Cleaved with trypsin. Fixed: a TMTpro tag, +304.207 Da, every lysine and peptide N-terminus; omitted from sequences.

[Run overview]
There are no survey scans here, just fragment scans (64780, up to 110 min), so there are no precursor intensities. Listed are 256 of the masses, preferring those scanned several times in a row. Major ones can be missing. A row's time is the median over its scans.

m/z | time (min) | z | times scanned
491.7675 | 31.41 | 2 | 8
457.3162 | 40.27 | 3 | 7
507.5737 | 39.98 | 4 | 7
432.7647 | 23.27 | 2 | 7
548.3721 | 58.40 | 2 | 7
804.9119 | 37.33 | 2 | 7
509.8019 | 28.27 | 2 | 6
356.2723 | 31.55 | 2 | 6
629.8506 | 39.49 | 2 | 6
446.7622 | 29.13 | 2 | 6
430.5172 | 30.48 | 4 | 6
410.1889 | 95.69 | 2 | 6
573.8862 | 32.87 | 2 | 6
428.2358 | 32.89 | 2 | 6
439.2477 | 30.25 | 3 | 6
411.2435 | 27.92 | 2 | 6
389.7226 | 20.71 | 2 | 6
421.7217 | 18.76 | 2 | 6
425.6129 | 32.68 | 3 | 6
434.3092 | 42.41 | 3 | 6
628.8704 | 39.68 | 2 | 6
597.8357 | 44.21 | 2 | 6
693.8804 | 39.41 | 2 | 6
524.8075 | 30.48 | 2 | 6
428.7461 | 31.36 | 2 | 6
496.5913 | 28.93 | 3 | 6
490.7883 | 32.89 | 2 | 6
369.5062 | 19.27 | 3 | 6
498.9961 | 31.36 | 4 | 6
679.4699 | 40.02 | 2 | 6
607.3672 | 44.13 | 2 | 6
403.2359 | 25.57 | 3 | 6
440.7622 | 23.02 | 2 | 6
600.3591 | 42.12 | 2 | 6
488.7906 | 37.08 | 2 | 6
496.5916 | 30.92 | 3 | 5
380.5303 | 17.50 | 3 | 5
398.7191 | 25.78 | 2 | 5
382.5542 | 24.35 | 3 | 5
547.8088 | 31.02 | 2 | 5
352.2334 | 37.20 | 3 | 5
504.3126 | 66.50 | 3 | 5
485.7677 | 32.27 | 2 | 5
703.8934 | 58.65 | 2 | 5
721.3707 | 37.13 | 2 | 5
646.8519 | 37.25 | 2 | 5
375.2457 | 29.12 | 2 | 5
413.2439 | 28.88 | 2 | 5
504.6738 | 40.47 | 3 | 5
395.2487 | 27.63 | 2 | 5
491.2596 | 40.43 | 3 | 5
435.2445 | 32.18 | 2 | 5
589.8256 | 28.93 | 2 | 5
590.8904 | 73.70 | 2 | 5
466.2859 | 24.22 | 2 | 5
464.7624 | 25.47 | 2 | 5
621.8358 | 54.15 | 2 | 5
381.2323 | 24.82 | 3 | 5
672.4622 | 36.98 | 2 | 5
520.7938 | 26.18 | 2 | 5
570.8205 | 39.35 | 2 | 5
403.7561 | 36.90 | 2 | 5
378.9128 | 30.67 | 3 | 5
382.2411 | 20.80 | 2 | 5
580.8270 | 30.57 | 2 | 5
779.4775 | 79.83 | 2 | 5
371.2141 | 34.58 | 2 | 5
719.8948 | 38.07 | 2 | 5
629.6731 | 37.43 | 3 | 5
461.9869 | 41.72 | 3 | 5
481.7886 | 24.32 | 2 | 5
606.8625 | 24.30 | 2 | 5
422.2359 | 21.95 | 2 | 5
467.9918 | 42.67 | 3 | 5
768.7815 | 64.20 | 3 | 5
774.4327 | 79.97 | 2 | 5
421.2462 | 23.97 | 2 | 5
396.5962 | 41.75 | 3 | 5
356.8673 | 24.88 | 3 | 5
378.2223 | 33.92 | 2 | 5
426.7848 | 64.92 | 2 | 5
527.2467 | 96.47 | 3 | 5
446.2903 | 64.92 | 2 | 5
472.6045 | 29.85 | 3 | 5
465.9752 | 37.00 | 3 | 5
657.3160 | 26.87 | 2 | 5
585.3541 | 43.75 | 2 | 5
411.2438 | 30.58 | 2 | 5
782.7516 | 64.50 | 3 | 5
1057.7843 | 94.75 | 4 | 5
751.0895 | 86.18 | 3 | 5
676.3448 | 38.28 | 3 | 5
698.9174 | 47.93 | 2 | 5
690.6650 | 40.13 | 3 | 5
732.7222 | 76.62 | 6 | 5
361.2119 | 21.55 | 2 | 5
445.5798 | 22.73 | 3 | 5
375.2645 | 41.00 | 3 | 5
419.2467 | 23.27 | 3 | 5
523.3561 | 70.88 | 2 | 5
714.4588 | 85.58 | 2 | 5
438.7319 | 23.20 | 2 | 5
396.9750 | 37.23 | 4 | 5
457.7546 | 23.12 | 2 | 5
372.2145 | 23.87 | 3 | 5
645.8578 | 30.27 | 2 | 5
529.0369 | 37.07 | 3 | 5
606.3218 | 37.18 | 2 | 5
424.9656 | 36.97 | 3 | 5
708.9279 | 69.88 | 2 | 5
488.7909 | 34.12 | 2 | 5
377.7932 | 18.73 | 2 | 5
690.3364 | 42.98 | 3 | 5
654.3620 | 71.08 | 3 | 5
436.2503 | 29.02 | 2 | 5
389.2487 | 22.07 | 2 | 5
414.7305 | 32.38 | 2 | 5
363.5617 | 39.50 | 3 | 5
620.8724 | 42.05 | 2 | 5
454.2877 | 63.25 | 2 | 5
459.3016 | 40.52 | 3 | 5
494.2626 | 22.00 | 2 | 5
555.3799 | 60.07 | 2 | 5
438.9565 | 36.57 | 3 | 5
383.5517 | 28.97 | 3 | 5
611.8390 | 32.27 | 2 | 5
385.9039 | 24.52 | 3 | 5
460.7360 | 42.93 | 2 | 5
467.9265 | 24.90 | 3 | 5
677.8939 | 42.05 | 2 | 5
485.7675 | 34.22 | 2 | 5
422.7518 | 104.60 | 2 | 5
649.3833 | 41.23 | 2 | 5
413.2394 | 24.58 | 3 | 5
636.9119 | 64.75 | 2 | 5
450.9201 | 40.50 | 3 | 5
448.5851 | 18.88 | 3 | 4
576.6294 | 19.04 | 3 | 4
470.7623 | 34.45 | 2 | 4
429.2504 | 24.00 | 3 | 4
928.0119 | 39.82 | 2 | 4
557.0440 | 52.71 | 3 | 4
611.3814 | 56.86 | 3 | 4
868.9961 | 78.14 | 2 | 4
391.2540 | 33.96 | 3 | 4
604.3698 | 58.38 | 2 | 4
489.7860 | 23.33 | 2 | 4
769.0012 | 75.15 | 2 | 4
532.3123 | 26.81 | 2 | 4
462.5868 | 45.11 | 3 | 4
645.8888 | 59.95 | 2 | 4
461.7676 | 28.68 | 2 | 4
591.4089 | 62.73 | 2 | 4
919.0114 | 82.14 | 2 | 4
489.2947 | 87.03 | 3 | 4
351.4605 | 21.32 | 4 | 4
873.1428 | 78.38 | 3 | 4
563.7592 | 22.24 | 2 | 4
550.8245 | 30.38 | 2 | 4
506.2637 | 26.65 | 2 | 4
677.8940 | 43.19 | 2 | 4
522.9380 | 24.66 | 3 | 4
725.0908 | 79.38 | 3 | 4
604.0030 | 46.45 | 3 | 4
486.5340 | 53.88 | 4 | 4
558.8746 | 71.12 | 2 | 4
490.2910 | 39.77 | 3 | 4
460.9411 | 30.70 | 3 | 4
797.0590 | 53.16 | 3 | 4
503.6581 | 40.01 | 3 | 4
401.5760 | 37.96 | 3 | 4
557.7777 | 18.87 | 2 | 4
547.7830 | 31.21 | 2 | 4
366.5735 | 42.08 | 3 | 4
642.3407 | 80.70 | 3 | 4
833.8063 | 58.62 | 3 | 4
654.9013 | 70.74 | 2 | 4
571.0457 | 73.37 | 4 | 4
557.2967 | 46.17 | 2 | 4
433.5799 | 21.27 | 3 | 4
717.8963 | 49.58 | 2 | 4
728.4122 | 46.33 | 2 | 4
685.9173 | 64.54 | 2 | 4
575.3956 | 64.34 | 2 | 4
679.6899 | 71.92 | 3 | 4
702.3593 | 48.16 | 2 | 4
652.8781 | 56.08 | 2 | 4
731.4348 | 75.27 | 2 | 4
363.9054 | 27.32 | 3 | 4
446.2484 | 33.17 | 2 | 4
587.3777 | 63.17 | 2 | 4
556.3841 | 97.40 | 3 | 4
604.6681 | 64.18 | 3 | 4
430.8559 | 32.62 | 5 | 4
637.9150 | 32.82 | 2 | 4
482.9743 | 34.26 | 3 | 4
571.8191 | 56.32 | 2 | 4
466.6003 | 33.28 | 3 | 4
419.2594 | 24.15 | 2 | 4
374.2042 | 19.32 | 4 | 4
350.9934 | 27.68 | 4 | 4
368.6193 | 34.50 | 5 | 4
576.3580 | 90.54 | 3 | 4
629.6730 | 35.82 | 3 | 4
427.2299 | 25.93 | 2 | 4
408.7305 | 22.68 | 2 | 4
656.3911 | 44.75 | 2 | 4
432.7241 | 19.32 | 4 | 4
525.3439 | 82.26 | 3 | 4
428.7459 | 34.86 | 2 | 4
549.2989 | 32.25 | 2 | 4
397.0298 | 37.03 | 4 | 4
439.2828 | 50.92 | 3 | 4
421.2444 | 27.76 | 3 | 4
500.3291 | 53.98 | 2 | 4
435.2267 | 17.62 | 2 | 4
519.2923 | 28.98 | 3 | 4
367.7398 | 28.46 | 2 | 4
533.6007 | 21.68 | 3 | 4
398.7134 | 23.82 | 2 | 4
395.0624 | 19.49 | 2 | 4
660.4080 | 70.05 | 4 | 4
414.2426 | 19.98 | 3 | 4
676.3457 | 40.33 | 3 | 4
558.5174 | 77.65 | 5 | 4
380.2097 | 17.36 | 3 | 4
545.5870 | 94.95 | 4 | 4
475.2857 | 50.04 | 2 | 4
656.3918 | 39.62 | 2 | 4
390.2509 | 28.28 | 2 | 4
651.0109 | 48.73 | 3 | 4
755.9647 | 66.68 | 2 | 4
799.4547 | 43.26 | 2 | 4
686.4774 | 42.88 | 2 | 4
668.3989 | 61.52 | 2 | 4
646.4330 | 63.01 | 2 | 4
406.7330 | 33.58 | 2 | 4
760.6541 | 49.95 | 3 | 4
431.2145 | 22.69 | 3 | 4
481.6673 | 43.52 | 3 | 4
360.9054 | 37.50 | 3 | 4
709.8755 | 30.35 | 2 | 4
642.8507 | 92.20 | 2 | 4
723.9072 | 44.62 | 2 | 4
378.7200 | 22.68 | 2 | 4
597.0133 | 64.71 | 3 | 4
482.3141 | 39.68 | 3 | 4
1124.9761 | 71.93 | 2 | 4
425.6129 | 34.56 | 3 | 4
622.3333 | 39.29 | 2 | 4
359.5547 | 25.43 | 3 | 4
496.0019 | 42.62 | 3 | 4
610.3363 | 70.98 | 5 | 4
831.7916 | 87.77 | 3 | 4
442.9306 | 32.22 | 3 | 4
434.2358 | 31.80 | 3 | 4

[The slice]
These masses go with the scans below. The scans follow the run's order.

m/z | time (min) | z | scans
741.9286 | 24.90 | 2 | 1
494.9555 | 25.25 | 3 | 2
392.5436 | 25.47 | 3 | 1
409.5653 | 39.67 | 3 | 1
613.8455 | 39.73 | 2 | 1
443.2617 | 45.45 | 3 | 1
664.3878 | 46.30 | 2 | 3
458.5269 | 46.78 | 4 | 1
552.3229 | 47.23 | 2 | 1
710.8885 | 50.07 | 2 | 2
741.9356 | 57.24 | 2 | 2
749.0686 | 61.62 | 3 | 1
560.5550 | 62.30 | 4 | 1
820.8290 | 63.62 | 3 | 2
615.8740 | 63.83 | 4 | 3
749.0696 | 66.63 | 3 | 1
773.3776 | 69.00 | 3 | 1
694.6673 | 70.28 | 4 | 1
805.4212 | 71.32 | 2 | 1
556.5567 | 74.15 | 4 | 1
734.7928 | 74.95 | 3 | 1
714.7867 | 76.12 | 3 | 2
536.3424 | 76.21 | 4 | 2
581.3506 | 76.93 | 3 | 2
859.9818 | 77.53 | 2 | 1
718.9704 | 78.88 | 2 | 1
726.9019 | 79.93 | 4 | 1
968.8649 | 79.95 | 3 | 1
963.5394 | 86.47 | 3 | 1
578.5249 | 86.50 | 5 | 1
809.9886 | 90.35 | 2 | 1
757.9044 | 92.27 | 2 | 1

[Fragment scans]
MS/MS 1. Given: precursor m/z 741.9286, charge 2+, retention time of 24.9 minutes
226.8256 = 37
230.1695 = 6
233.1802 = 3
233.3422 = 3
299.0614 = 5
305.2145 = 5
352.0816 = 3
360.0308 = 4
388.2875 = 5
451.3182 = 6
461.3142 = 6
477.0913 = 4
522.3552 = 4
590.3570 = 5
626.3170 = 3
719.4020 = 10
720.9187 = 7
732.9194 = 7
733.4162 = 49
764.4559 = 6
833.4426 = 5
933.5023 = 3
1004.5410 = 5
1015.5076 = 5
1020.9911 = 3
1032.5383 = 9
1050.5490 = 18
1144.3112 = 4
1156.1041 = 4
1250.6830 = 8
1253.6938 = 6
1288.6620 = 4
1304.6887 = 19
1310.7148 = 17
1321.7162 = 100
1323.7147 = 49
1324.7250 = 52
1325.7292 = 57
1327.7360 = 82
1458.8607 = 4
Putative peptide: REENQAK
Match confidence: confident
Could also be: nothing close
Explained peaks:
451.3182 → y1
522.3552 → y2
764.4559 → y4
461.3142 → b1
590.3570 → b2
719.4020 → b3
833.4426 → b4
1032.5383 → b6
1015.5076 → b6-17
1004.5410 → a6
732.9194 → precursor-18^2
733.4162 → precursor-17^2
305.2145 → whole tag

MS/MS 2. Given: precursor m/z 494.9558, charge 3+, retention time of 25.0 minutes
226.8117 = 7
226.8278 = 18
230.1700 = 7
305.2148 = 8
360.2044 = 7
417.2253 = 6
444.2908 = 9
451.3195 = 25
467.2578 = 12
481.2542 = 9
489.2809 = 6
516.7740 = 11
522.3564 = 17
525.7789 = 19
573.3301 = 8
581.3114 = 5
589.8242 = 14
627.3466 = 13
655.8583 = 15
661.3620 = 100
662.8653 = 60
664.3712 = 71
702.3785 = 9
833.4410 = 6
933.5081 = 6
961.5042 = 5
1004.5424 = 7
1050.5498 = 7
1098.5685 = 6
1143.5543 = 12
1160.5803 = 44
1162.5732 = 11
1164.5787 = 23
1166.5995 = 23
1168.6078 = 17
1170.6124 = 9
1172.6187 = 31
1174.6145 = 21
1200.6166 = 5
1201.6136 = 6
Same neutral mass as scan 1, at another charge and at about the same time. The peaks in common include scan 1's b4, y1 and y2.
Putative peptide: REENQAK
Match confidence: confident
Could also be: nothing close
Explained peaks:
451.3195 → y1
522.3564 → y2
360.2044 → b3^2
833.4410 → b4
417.2253 → b4^2
961.5042 → b5
481.2542 → b5^2
516.7740 → b6^2
573.3301 → b2-17
702.3785 → b3-17
933.5081 → a5
489.2809 → precursor-17^3
305.2148 → whole tag

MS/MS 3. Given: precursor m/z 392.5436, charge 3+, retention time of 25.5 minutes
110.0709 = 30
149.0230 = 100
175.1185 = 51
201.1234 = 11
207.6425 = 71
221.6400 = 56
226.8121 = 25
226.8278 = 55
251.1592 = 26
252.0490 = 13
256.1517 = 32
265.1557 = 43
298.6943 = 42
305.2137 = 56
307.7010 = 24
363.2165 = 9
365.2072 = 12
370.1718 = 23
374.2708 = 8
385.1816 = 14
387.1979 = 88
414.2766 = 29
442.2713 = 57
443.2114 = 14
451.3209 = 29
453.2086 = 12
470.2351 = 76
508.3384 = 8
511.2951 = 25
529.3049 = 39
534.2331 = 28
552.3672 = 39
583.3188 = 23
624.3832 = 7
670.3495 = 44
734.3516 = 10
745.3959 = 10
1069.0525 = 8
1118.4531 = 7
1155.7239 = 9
Putative peptide: HSIM[Oxidation]PDR
Match confidence: confident
Could also be: nothing close
Explained peaks:
175.1185 → y1
387.1979 → y3
534.2331 → y4
734.3516 → y6
442.2713 → b1
221.6400 → b1^2
529.3049 → b2
265.1557 → b2^2
370.1718 → y3-17
470.2351 → y4-64
583.3188 → y5-64
670.3495 → y6-64
511.2951 → b2-18
256.1517 → b2-18^2
624.3832 → b3-18
414.2766 → a1
201.1234 → internal-SI
110.0709 → H immonium
305.2137 → whole tag

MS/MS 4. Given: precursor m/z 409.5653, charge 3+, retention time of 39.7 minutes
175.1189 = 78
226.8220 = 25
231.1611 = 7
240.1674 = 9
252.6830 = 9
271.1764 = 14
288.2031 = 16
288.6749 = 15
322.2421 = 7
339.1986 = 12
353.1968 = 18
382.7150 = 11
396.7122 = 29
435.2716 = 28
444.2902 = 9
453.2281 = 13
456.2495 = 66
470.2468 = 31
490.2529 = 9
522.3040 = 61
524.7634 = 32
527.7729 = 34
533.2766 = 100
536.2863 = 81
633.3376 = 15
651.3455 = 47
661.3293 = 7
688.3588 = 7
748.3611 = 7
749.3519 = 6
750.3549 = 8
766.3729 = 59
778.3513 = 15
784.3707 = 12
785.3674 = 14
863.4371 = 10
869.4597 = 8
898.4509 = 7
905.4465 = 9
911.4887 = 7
Putative peptide: RDESFIR
Match confidence: confident
Could also be: nothing close
Explained peaks:
175.1189 → y1
288.2031 → y2
435.2716 → y3
522.3040 → y4
651.3455 → y5
766.3729 → y6
231.1611 → b1^2
288.6749 → b2^2
353.1968 → b3^2
396.7122 → b4^2
470.2468 → b5^2
271.1764 → y2-17
633.3376 → y5-18
748.3611 → y6-18
749.3519 → y6-17
688.3588 → b3-17

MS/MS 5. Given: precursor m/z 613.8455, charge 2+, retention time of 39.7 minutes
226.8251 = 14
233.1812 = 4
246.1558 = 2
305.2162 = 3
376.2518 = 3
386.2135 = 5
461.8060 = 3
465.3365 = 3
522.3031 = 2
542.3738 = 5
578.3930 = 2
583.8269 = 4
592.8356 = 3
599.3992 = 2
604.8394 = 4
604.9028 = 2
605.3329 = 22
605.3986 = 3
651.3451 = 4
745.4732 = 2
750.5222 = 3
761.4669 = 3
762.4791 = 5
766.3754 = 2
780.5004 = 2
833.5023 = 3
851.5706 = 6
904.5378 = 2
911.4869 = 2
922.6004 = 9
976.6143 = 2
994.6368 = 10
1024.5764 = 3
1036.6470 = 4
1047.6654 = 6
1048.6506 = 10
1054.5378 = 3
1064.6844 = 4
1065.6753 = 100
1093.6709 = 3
Same neutral mass as scan 4, at another charge and at about the same time. The peaks in common include scan 4's y4, y5 and y6.
Putative peptide: RDESFIR
Match confidence: probable
Could also be: nothing close
Explained peaks:
522.3031 → y4
651.3451 → y5
766.3754 → y6
604.8394 → precursor-18^2
605.3329 → precursor-17^2
305.2162 → whole tag

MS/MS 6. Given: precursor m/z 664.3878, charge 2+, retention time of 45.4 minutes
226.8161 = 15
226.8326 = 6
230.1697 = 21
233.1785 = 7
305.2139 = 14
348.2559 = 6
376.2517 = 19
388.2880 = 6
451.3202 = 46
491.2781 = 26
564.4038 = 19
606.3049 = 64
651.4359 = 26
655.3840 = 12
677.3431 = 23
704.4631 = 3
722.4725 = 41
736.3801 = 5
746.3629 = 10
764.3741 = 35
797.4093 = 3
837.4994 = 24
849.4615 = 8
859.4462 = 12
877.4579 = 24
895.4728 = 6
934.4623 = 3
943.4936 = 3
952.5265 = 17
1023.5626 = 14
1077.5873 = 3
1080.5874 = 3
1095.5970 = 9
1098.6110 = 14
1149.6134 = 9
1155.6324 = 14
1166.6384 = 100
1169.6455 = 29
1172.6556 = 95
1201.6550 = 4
Putative peptide: ADDASLK
Match confidence: confident
Could also be: nothing close
Explained peaks:
451.3202 → y1
564.4038 → y2
651.4359 → y3
722.4725 → y4
837.4994 → y5
952.5265 → y6
376.2517 → b1
491.2781 → b2
606.3049 → b3
677.3431 → b4
764.3741 → b5
877.4579 → b6
704.4631 → y4-18
746.3629 → b5-18
859.4462 → b6-18
348.2559 → a1
736.3801 → a5
849.4615 → a6
655.3840 → precursor-18^2
305.2139 → whole tag

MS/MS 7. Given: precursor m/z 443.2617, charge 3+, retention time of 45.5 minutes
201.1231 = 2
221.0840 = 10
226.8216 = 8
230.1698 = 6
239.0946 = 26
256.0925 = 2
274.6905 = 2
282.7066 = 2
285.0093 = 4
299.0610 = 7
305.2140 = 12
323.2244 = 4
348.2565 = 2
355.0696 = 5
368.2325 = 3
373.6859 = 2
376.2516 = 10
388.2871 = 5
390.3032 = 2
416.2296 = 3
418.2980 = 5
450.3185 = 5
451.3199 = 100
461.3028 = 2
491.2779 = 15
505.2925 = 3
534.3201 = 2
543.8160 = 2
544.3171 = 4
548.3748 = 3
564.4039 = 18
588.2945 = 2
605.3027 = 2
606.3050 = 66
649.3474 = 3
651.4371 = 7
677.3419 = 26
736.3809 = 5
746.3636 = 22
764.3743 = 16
The same neutral mass as scan 6, at another charge and at about the same time. Shared peaks include scan 6's b1, b2, b3, b4, b5, y1, y2 and y3.
Putative peptide: ADDASLK
Match confidence: confident
Could also be: nothing close
Explained peaks:
451.3199 → y1
564.4039 → y2
282.7066 → y2^2
651.4371 → y3
376.2516 → b1
491.2779 → b2
606.3050 → b3
677.3419 → b4
764.3743 → b5
588.2945 → b3-18
746.3636 → b5-18
348.2565 → a1
649.3474 → a4
736.3809 → a5
201.1231 → internal-SL
305.2140 → whole tag

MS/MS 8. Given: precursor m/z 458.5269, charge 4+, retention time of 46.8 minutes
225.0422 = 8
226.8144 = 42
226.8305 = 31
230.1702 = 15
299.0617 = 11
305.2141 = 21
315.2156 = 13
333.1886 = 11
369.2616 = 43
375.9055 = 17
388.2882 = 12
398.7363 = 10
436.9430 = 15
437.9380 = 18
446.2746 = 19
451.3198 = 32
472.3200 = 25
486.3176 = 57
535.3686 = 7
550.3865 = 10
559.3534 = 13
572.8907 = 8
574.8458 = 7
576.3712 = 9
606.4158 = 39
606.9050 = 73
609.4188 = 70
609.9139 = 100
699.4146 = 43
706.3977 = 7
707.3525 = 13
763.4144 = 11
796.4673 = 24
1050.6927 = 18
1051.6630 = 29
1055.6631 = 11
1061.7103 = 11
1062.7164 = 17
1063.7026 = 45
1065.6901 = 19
Putative peptide: KPHPGM[Oxidation]LLSAR
Match confidence: possible
Could also be: KPHPGM[Oxidation]LISAR (possible)
The sequence fits with Ile and with Leu.
Explained peaks for the first candidate:
333.1886 → y3
446.2746 → y4
559.3534 → y5
706.3977 → y6
763.4144 → y7
369.2616 → b1^2
486.3176 → b3^2
375.9055 → b5^3
699.4146 → y7-64
796.4673 → y8-64
1051.6630 → b4-17
305.2141 → whole tag

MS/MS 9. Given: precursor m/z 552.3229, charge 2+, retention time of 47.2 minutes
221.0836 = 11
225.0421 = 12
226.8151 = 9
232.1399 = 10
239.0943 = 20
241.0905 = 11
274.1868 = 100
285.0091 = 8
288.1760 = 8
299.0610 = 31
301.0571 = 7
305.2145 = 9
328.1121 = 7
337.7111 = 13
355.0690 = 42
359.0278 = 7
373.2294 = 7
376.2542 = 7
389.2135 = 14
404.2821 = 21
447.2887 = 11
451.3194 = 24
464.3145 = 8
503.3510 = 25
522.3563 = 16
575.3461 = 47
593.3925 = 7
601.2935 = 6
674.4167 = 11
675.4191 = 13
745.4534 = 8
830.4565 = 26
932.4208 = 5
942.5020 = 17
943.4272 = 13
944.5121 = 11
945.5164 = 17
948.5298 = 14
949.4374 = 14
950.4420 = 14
Putative peptide: VVPDDVR
Match confidence: probable
Could also be: nothing close
Explained peaks:
274.1868 → y2
389.2135 → y3
601.2935 → y5
404.2821 → b1
503.3510 → b2
830.4565 → b5
328.1121 → internal-PDD
305.2145 → whole tag

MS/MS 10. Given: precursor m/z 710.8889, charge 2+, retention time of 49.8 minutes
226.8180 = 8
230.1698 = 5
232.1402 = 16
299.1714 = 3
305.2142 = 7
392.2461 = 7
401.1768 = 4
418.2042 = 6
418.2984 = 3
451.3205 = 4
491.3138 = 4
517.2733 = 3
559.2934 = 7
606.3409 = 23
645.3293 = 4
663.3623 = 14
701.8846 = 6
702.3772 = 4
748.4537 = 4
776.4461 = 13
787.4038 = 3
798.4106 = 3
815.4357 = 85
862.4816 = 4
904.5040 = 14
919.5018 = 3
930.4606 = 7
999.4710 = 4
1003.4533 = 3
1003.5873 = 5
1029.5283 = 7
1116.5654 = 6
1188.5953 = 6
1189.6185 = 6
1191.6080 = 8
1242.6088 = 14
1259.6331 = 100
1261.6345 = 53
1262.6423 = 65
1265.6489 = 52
Putative peptide: SVDGIQVGEGR
Match confidence: confident
Could also be: nothing close
Explained peaks:
232.1402 → y2
418.2042 → y4
517.2733 → y5
645.3293 → y6
815.4357 → y8
930.4606 → y9
1029.5283 → y10
392.2461 → b1
491.3138 → b2
606.3409 → b3
663.3623 → b4
776.4461 → b5
904.5040 → b6
401.1768 → y4-17
798.4106 → y8-17
748.4537 → a5
701.8846 → precursor-18^2
702.3772 → precursor-17^2
299.1714 → internal-GIQ
305.2142 → whole tag

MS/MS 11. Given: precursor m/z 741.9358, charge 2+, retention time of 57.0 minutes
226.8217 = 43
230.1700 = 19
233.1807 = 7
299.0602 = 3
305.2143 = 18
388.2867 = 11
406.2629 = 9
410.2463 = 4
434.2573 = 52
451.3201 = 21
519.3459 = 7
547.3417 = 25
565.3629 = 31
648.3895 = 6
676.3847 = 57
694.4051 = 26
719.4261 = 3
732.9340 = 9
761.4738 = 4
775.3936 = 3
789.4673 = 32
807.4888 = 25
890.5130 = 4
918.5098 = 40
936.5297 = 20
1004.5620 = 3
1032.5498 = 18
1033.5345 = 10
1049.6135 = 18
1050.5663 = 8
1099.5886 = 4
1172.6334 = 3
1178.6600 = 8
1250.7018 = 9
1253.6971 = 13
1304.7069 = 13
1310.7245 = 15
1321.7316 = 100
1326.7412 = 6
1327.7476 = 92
Putative peptide: EIELENK
Match confidence: confident
Could also be: nothing close
Explained peaks:
451.3201 → y1
565.3629 → y2
694.4051 → y3
807.4888 → y4
936.5297 → y5
1049.6135 → y6
434.2573 → b1
547.3417 → b2
676.3847 → b3
789.4673 → b4
918.5098 → b5
1032.5498 → b6
406.2629 → a1
519.3459 → a2
648.3895 → a3
761.4738 → a4
890.5130 → a5
1004.5620 → a6
732.9340 → precursor-18^2
305.2143 → whole tag

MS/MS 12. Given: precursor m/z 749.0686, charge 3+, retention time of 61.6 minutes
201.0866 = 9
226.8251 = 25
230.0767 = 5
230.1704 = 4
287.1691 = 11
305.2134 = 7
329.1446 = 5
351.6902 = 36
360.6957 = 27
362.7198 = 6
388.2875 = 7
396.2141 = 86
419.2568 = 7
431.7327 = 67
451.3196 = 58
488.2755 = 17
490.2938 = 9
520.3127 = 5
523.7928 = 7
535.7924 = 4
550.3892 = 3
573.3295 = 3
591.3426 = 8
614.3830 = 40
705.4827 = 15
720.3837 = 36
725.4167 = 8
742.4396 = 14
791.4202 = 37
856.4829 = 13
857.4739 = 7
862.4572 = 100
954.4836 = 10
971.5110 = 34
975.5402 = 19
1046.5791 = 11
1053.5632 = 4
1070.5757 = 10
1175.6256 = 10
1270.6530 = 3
Putative peptide: NATEAALAEVN[Deamidated]NQYK
Match confidence: likely
Could also be: NATEAALAEVNN[Deamidated]QYK (unlikely)
The site of the modification is ambiguous.
Explained peaks for the first candidate:
451.3196 → y1
614.3830 → y2
742.4396 → y3
856.4829 → y4
971.5110 → y5
1070.5757 → y6
535.7924 → y6^2
1270.6530 → y8
419.2568 → b1
490.2938 → b2
591.3426 → b3
720.3837 → b4
791.4202 → b5
862.4572 → b6
975.5402 → b7
1046.5791 → b8
1175.6256 → b9
725.4167 → y3-17
954.4836 → y5-17
573.3295 → b3-18
201.0866 → internal-EA
230.0767 → internal-N[Deamidated]N
329.1446 → internal-VN[Deamidated]N
305.2134 → whole tag

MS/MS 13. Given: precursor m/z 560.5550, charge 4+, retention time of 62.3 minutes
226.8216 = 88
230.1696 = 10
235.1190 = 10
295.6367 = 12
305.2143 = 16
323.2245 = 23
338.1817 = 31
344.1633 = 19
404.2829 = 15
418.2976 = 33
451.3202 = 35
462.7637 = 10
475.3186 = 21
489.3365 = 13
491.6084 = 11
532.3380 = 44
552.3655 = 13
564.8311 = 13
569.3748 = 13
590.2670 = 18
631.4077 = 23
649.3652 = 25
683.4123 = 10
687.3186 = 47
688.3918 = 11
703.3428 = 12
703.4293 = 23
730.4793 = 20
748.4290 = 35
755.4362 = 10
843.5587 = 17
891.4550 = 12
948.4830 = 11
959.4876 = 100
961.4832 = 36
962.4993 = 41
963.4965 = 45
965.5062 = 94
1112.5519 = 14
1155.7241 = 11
Putative peptide: LNVVLHM[Oxidation]PQSIPHDYR
Match confidence: confident
Could also be: nothing close
Explained peaks:
338.1817 → y2
590.2670 → y4
295.6367 → y4^2
687.3186 → y5
344.1633 → y5^2
1112.5519 → y9
418.2976 → b1
532.3380 → b2
631.4077 → b3
730.4793 → b4
843.5587 → b5
305.2143 → whole tag

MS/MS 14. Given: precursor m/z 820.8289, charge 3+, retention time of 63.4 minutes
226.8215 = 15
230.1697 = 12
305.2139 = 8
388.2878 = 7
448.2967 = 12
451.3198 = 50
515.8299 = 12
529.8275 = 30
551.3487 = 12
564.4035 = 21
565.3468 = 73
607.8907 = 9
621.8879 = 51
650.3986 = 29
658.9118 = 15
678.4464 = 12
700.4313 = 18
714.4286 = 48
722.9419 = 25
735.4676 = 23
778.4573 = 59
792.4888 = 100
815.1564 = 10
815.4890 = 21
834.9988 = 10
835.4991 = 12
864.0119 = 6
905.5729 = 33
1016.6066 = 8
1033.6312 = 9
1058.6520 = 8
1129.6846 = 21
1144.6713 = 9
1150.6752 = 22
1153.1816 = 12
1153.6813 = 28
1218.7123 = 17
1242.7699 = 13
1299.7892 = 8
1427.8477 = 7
Putative peptide: KASYAIGQQIGGNLK
Match confidence: confident
Could also be: nothing close
Explained peaks:
451.3198 → y1
564.4035 → y2
678.4464 → y3
735.4676 → y4
792.4888 → y5
905.5729 → y6
1033.6312 → y7
1218.7123 → y9
448.2967 → b3^2
1058.6520 → b4
529.8275 → b4^2
1129.6846 → b5
565.3468 → b5^2
1242.7699 → b6
621.8879 → b6^2
1299.7892 → b7
650.3986 → b7^2
1427.8477 → b8
714.4286 → b8^2
778.4573 → b9^2
834.9988 → b10^2
1016.6066 → y7-17
1144.6713 → y8-17
815.1564 → precursor-17^3
305.2139 → whole tag
815.4890 → precursor-17^3 iso1
835.4991 → b10^2 iso1

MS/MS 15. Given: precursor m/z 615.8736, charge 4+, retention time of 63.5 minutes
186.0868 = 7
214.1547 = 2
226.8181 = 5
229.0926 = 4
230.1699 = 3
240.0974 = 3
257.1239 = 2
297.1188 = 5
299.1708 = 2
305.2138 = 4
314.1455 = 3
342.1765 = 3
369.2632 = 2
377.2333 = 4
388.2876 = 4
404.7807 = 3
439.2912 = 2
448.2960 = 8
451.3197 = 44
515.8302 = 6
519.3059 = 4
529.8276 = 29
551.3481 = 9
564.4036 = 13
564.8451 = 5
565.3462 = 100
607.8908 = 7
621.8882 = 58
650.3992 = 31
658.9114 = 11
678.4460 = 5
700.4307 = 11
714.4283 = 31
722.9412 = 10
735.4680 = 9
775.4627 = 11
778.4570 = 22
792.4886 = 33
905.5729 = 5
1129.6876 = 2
The same neutral mass as scan 14, at another charge and at about the same time. The peaks in common include that scan's b8^2, b9^2, y1, y2, y3, y4, y5 and y6.
Putative peptide: KASYAIGQQIGGNLK
Match confidence: confident
Could also be: nothing close
Explained peaks:
451.3197 → y1
564.4036 → y2
678.4460 → y3
735.4680 → y4
792.4886 → y5
905.5729 → y6
369.2632 → b1^2
404.7807 → b2^2
448.2960 → b3^2
529.8276 → b4^2
1129.6876 → b5
565.3462 → b5^2
621.8882 → b6^2
650.3992 → b7^2
714.4283 → b8^2
778.4570 → b9^2
775.4627 → y5-17
439.2912 → b3-18^2
186.0868 → internal-GQ
229.0926 → internal-GGN
257.1239 → internal-QQ
299.1708 → internal-IGQ
314.1455 → internal-GQQ
342.1765 → internal-IGGN
305.2138 → whole tag

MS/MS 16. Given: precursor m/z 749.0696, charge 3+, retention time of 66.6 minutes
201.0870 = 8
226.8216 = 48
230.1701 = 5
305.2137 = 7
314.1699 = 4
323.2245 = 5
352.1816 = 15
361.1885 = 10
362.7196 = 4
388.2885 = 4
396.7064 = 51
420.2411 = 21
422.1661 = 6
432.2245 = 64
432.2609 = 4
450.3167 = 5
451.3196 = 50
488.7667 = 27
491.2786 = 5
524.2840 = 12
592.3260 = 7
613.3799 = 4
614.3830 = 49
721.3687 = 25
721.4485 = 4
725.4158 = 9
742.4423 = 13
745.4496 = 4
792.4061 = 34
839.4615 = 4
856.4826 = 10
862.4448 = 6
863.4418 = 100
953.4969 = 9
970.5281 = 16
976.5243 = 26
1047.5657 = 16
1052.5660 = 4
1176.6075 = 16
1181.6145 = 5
Putative peptide: N[Deamidated]ATEAALAEVNNQYK
Match confidence: confident
Could also be: nothing close
Explained peaks:
451.3196 → y1
614.3830 → y2
742.4423 → y3
856.4826 → y4
970.5281 → y5
420.2411 → b1
491.2786 → b2
592.3260 → b3
721.3687 → b4
792.4061 → b5
863.4418 → b6
976.5243 → b7
1047.5657 → b8
1176.6075 → b9
725.4158 → y3-17
839.4615 → y4-17
953.4969 → y5-17
1052.5660 → y6-17
1181.6145 → y7-17
201.0870 → internal-EA
314.1699 → internal-LAE
305.2137 → whole tag

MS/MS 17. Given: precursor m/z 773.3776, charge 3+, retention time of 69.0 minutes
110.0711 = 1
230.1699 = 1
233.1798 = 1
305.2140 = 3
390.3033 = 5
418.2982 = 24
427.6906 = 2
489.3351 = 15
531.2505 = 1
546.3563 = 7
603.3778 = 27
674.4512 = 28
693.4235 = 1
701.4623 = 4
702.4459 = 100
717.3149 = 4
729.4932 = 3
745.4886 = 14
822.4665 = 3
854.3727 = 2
Putative peptide: IGAFEIDDGELHGESPGDR
Match confidence: probable
Could also be: nothing close
Explained peaks:
531.2505 → y5
717.3149 → y7
854.3727 → y8
427.6906 → y8^2
418.2982 → b1
546.3563 → b3
693.4235 → b4
822.4665 → b5
390.3033 → a1
110.0711 → H immonium
305.2140 → whole tag

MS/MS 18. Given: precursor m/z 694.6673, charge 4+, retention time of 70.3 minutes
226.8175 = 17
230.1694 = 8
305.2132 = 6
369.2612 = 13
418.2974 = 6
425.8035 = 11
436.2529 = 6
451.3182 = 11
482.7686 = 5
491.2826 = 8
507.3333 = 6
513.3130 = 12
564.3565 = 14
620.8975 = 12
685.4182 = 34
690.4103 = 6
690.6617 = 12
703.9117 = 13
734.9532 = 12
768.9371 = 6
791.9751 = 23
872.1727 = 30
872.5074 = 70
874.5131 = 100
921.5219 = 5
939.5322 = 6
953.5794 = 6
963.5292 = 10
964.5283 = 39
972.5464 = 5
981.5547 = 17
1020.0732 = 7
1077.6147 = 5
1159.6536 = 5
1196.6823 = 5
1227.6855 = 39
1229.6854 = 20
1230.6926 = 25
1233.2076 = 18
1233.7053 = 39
Putative peptide: KIYNLEVNVIPTNRPIQR
Match confidence: confident
Could also be: nothing close
Explained peaks:
513.3130 → y4
981.5547 → y8
491.2826 → y8^2
703.9117 → y12^2
963.5292 → y16^2
1020.0732 → y17^2
369.2612 → b1^2
425.8035 → b2^2
507.3333 → b3^2
564.3565 → b4^2
620.8975 → b5^2
685.4182 → b6^2
734.9532 → b7^2
791.9751 → b8^2
964.5283 → y8-17
482.7686 → y8-17^2
1077.6147 → y9-17
690.4103 → precursor-17^4
305.2132 → whole tag
690.6617 → precursor-17^4 iso1

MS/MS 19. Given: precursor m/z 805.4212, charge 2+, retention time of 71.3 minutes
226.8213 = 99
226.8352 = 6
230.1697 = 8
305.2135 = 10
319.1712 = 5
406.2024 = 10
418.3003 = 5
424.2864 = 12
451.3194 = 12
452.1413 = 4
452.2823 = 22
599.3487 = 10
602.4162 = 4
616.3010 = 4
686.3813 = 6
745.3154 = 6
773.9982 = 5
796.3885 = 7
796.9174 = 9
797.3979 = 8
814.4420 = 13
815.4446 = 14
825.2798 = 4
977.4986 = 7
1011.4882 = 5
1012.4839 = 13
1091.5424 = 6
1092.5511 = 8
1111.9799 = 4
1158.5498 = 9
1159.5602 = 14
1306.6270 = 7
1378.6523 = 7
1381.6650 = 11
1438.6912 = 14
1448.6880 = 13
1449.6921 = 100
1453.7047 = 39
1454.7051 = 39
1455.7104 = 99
Putative peptide: FFSQYNLSSGR
Match confidence: confident
Could also be: nothing close
Explained peaks:
319.1712 → y3
406.2024 → y4
796.3885 → y7
1011.4882 → y9
1158.5498 → y10
452.2823 → b1
599.3487 → b2
686.3813 → b3
814.4420 → b4
977.4986 → b5
1091.5424 → b6
616.3010 → y6-17
424.2864 → a1
305.2135 → whole tag

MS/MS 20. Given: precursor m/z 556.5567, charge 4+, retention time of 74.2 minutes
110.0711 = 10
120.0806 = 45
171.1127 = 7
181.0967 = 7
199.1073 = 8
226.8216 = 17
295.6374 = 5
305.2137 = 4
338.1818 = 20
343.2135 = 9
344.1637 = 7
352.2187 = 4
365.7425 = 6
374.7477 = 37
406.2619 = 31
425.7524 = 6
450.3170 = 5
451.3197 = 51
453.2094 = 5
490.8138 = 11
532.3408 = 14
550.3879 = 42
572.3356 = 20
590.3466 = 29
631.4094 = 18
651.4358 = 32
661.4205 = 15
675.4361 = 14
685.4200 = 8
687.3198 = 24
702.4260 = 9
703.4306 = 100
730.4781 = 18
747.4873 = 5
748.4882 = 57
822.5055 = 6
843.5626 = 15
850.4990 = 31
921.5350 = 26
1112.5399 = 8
Relative to scan 13, the neutral mass is about 15.99 Da lighter. Recurring here: that scan's b3, b4, b5, y2, y4^2, y5, y5^2 and y9.
Putative peptide: LNVVLHMPQSIPHDYR
Match confidence: confident
Could also be: nothing close
Explained peaks:
338.1818 → y2
453.2094 → y3
295.6374 → y4^2
687.3198 → y5
344.1637 → y5^2
1112.5399 → y9
532.3408 → b2
631.4094 → b3
730.4781 → b4
843.5626 → b5
490.8138 → b6^2
110.0711 → H immonium
305.2137 → whole tag

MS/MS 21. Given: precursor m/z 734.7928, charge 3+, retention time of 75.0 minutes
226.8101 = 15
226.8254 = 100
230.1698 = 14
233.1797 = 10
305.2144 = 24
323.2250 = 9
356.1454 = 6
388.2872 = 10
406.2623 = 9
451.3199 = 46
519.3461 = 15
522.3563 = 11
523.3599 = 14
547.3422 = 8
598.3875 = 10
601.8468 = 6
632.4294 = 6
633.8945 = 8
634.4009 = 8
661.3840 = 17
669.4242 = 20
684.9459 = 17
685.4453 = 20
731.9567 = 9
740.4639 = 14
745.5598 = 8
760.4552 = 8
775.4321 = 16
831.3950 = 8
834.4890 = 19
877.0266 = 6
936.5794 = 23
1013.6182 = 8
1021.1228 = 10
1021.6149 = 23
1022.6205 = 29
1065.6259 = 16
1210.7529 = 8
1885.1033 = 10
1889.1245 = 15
Putative peptide: TLLSDKPVAAFK
Match confidence: confident
Could also be: nothing close
Explained peaks:
451.3199 → y1
598.3875 → y2
669.4242 → y3
740.4639 → y4
936.5794 → y6
684.9459 → y7^2
406.2623 → b1
519.3461 → b2
632.4294 → b3
834.4890 → b5
633.8945 → b6^2
731.9567 → b8^2
305.2144 → whole tag
634.4009 → b6^2 iso1
685.4453 → y7^2 iso1

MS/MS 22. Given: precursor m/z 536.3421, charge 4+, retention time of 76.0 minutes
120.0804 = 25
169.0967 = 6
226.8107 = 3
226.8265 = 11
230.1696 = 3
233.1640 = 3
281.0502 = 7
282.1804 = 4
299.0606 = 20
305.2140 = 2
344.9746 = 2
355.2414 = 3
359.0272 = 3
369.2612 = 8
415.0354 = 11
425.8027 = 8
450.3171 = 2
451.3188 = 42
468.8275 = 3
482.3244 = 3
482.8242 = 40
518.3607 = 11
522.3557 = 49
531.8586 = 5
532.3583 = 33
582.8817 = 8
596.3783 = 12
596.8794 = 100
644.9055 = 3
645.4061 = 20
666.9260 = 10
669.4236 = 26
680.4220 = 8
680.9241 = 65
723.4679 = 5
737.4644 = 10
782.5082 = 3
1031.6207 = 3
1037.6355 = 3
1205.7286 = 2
Putative peptide: KLNVEPALFAK
Match confidence: confident
Could also be: nothing close
Explained peaks:
451.3188 → y1
522.3557 → y2
669.4236 → y3
782.5082 → y4
369.2612 → b1^2
425.8027 → b2^2
482.8242 → b3^2
532.3583 → b4^2
596.8794 → b5^2
645.4061 → b6^2
680.9241 → b7^2
737.4644 → b8^2
169.0967 → internal-PA
282.1804 → internal-PAL
120.0804 → F immonium
305.2140 → whole tag

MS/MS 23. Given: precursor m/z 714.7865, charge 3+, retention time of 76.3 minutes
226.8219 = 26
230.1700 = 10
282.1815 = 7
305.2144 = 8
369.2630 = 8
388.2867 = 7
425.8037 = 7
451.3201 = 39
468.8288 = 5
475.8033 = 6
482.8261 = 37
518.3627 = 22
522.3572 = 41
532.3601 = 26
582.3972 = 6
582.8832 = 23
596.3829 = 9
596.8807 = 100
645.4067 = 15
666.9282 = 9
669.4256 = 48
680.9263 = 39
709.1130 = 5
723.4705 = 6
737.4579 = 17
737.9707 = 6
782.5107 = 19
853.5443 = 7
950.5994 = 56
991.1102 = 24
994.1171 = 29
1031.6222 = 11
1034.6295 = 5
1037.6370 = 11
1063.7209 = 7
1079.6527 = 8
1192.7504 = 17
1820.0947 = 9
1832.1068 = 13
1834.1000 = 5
Same neutral mass as scan 22, in a different charge state and at about the same time. The peaks in common include that scan's b4^2, b5^2, b6^2, b7^2, y1, y2, y3 and y4.
Putative peptide: KLNVEPALFAK
Match confidence: confident
Could also be: nothing close
Explained peaks:
451.3201 → y1
522.3572 → y2
669.4256 → y3
782.5107 → y4
853.5443 → y5
950.5994 → y6
475.8033 → y6^2
369.2630 → b1^2
425.8037 → b2^2
482.8261 → b3^2
1063.7209 → b4
532.3601 → b4^2
1192.7504 → b5
596.8807 → b5^2
645.4067 → b6^2
680.9263 → b7^2
709.1130 → precursor-17^3
282.1815 → internal-PAL
305.2144 → whole tag

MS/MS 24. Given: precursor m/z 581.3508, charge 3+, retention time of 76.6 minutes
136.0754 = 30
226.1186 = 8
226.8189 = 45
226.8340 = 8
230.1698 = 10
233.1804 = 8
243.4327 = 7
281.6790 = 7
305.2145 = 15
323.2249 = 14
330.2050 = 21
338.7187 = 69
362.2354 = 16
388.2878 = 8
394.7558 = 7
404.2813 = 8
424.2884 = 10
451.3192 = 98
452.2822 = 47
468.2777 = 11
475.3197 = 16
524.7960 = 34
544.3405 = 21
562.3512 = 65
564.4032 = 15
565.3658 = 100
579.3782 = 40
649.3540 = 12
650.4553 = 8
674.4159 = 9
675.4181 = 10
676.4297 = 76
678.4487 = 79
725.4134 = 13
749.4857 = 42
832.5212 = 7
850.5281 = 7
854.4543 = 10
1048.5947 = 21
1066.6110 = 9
Putative peptide: FLLATTDPQK
Match confidence: confident
Could also be: nothing close
Explained peaks:
451.3192 → y1
579.3782 → y2
676.4297 → y3
338.7187 → y3^2
452.2822 → b1
565.3658 → b2
678.4487 → b3
749.4857 → b4
850.5281 → b5
1066.6110 → b7
562.3512 → y2-17
281.6790 → y2-17^2
330.2050 → y3-17^2
832.5212 → b5-18
1048.5947 → b7-18
424.2884 → a1
650.4553 → a3
226.1186 → internal-PQ
305.2145 → whole tag

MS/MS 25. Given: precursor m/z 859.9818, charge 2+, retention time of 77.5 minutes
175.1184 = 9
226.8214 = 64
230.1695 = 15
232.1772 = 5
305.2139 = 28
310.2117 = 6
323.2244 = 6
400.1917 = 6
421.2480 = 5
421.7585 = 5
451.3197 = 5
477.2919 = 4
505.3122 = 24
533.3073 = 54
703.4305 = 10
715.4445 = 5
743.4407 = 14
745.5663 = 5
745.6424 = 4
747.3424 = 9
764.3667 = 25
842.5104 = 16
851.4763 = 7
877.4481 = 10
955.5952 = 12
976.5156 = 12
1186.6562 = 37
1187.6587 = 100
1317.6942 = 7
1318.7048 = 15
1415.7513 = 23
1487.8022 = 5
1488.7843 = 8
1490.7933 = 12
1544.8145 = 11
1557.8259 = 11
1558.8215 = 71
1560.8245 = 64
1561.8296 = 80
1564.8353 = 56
Putative peptide: PMPIVIPSYNGAR
Match confidence: confident
Could also be: nothing close
Explained peaks:
175.1184 → y1
764.3667 → y7
877.4481 → y8
976.5156 → y9
1186.6562 → y11
1317.6942 → y12
533.3073 → b2
743.4407 → b4
842.5104 → b5
955.5952 → b6
400.1917 → y4-17
747.3424 → y7-17
505.3122 → a2
715.4445 → a4
310.2117 → internal-PIV
305.2139 → whole tag

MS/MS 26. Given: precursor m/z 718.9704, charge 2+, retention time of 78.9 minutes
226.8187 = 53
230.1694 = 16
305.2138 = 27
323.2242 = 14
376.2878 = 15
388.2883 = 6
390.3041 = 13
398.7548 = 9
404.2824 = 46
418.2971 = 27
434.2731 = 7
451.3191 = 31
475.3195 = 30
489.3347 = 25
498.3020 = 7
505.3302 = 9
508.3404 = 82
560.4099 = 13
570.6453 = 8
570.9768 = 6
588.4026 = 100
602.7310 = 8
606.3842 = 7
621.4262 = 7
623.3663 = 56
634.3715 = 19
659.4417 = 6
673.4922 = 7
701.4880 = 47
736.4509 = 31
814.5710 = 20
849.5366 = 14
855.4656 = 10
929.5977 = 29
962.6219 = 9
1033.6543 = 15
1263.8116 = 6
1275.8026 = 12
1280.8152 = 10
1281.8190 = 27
Putative peptide: VALLLN[Deamidated]GK
Match confidence: confident
Could also be: nothing close
Explained peaks:
451.3191 → y1
508.3404 → y2
623.3663 → y3
736.4509 → y4
849.5366 → y5
962.6219 → y6
1033.6543 → y7
404.2824 → b1
475.3195 → b2
588.4026 → b3
701.4880 → b4
814.5710 → b5
929.5977 → b6
376.2878 → a1
560.4099 → a3
673.4922 → a4
305.2138 → whole tag

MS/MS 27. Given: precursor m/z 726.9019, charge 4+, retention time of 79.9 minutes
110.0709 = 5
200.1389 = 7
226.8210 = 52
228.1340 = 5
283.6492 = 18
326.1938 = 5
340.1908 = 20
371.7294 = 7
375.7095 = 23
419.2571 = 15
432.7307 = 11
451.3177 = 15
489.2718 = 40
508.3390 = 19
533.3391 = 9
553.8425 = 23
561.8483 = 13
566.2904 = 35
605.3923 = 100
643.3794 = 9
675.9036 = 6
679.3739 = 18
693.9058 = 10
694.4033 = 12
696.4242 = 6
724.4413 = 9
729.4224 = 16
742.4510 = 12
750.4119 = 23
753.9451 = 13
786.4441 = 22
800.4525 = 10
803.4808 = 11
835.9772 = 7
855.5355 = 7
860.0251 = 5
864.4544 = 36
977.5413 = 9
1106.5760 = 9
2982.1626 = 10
Putative peptide: NM[Oxidation]LANLEQVNATYGPLLHPGK
Match confidence: confident
Could also be: nothing close
Explained peaks:
451.3177 → y1
508.3390 → y2
605.3923 → y3
742.4510 → y4
371.7294 → y4^2
855.5355 → y5
533.3391 → y7^2
561.8483 → y8^2
643.3794 → y9^2
693.9058 → y10^2
729.4224 → y11^2
786.4441 → y12^2
835.9772 → y13^2
419.2571 → b1
566.2904 → b2
679.3739 → b3
750.4119 → b4
864.4544 → b5
977.5413 → b6
1106.5760 → b7
724.4413 → y4-18
800.4525 → b5-64
200.1389 → internal-NL-28
228.1340 → internal-NL
110.0709 → H immonium
694.4033 → y10^2 iso1

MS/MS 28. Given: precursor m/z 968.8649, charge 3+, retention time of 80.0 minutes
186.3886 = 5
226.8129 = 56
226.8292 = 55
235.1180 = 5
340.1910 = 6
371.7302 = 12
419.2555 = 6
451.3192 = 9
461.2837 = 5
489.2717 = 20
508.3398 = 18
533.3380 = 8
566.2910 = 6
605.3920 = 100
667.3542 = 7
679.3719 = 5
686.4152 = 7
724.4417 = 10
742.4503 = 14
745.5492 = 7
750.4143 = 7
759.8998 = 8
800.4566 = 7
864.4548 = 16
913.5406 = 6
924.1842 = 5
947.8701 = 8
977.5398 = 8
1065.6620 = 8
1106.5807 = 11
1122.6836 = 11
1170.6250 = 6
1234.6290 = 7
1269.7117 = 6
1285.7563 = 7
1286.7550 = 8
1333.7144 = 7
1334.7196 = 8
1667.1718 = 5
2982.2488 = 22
The same neutral mass as scan 27, in a different charge state and at about the same time. Recurring here: that scan's b6, b7, y1, y2, y3, y4, y4^2 and y7^2.
Putative peptide: NM[Oxidation]LANLEQVNATYGPLLHPGK
Match confidence: confident
Could also be: nothing close
Explained peaks:
451.3192 → y1
508.3398 → y2
605.3920 → y3
742.4503 → y4
371.7302 → y4^2
1065.6620 → y7
533.3380 → y7^2
1122.6836 → y8
1285.7563 → y9
419.2555 → b1
566.2910 → b2
679.3719 → b3
750.4143 → b4
864.4548 → b5
977.5398 → b6
1106.5807 → b7
1234.6290 → b8
1333.7144 → b9
724.4417 → y4-18
686.4152 → b4-64
800.4566 → b5-64
913.5406 → b6-64
1269.7117 → b9-64
235.1180 → internal-HP
461.2837 → internal-PLLH
1286.7550 → y9 iso1
1334.7196 → b9 iso1

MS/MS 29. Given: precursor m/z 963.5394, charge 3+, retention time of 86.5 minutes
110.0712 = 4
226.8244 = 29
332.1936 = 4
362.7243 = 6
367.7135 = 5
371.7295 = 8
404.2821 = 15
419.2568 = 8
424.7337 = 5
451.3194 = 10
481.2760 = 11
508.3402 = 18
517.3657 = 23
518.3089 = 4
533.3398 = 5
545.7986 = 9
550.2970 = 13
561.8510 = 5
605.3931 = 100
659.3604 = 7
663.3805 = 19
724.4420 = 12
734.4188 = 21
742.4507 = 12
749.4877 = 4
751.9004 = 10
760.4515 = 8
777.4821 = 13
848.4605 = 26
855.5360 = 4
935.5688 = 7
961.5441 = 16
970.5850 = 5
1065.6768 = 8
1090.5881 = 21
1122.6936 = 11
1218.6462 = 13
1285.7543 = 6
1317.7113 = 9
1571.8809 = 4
Compared with scan 28, the neutral mass is about 15.98 Da lighter. The peaks in common include that scan's y2, y3, y4, y4^2, y7, y7^2, y8 and y9. Moved by the same mass: that scan's b3 to 663.3805, b5 to 848.4605, b6 to 961.5441, b7 to 1090.5881, b8 to 1218.6462.
Putative peptide: NMLANLEQVNATYGPLLHPGK
Match confidence: confident
Could also be: nothing close
Explained peaks:
451.3194 → y1
508.3402 → y2
605.3931 → y3
742.4507 → y4
371.7295 → y4^2
855.5360 → y5
1065.6768 → y7
533.3398 → y7^2
1122.6936 → y8
561.8510 → y8^2
1285.7543 → y9
1571.8809 → y12
419.2568 → b1
550.2970 → b2
663.3805 → b3
734.4188 → b4
848.4605 → b5
961.5441 → b6
1090.5881 → b7
1218.6462 → b8
1317.7113 → b9
724.4420 → y4-18
110.0712 → H immonium

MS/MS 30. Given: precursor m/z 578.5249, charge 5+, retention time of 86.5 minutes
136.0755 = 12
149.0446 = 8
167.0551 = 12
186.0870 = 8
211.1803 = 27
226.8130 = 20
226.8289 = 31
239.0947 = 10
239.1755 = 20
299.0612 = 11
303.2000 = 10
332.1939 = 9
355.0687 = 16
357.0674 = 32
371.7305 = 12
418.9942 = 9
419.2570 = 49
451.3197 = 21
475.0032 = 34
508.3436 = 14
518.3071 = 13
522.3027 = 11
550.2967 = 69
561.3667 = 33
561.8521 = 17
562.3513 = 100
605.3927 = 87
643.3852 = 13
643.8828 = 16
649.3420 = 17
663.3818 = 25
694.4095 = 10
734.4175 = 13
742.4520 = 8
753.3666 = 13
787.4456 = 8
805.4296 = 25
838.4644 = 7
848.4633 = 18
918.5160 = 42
The same neutral mass as scan 29, in a different charge state and at about the same time. Recurring here: that scan's b4, b5, y1, y2, y3, y4, y4^2 and y8^2.
Putative peptide: NMLANLEQVNATYGPLLHPGK
Match confidence: confident
Could also be: nothing close
Explained peaks:
451.3197 → y1
508.3436 → y2
605.3927 → y3
303.2000 → y3^2
742.4520 → y4
371.7305 → y4^2
561.8521 → y8^2
643.3852 → y9^2
419.2570 → b1
550.2967 → b2
663.3818 → b3
734.4175 → b4
848.4633 → b5
522.3027 → a2
186.0870 → internal-AN
136.0755 → Y immonium
643.8828 → y9^2 iso1

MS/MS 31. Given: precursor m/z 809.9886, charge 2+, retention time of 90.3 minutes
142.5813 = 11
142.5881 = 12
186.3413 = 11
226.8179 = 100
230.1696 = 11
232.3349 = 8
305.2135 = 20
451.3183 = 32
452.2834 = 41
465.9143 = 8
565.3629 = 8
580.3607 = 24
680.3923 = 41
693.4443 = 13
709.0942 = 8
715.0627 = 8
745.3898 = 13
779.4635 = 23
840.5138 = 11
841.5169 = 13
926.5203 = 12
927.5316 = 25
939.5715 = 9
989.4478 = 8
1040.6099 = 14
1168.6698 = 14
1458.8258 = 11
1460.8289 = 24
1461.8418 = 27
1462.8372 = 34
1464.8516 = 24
Putative peptide: FLDVFIEK
Match confidence: confident
Could also be: nothing close
Explained peaks:
451.3183 → y1
580.3607 → y2
693.4443 → y3
840.5138 → y4
939.5715 → y5
452.2834 → b1
565.3629 → b2
680.3923 → b3
779.4635 → b4
926.5203 → b5
1168.6698 → b7
305.2135 → whole tag

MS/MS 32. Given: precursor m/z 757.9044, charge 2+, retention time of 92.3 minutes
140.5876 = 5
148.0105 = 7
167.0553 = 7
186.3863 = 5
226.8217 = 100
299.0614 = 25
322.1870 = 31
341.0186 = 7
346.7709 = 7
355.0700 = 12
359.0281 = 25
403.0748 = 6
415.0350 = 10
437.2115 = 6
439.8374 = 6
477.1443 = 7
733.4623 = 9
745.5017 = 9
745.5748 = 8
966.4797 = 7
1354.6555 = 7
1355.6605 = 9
Putative peptide: MLLAMVDDFR
Match confidence: probable
Could also be: nothing close
Explained peaks:
322.1870 → y2
437.2115 → y3
966.4797 → y8
733.4623 → b4

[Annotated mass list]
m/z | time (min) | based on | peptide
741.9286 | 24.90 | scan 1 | REENQAK
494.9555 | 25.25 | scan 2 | REENQAK
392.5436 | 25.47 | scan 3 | HSIM[Oxidation]PDR
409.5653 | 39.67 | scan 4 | RDESFIR
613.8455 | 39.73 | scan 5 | RDESFIR
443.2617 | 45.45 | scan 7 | ADDASLK
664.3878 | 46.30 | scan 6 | ADDASLK
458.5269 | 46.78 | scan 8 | KPHPGM[Oxidation]LLSAR (I or L uncertain)
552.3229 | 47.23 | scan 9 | VVPDDVR
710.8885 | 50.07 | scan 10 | SVDGIQVGEGR
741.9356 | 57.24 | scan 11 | EIELENK
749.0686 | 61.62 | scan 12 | NATEAALAEVN[Deamidated]NQYK (site uncertain)
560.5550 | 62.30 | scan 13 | LNVVLHM[Oxidation]PQSIPHDYR
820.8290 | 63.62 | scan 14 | KASYAIGQQIGGNLK
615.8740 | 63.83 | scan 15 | KASYAIGQQIGGNLK
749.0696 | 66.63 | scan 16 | N[Deamidated]ATEAALAEVNNQYK
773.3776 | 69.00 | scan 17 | IGAFEIDDGELHGESPGDR
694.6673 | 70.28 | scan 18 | KIYNLEVNVIPTNRPIQR
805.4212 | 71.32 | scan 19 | FFSQYNLSSGR
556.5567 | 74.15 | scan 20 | LNVVLHMPQSIPHDYR
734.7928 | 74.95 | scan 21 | TLLSDKPVAAFK
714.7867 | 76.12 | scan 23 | KLNVEPALFAK
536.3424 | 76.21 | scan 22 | KLNVEPALFAK
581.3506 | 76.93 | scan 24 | FLLATTDPQK
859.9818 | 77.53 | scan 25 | PMPIVIPSYNGAR
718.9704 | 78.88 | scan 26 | VALLLN[Deamidated]GK
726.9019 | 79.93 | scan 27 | NM[Oxidation]LANLEQVNATYGPLLHPGK
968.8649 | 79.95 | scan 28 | NM[Oxidation]LANLEQVNATYGPLLHPGK
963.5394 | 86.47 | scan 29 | NMLANLEQVNATYGPLLHPGK
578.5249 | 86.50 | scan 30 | NMLANLEQVNATYGPLLHPGK
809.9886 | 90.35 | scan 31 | FLDVFIEK
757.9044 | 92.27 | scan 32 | MLLAMVDDFR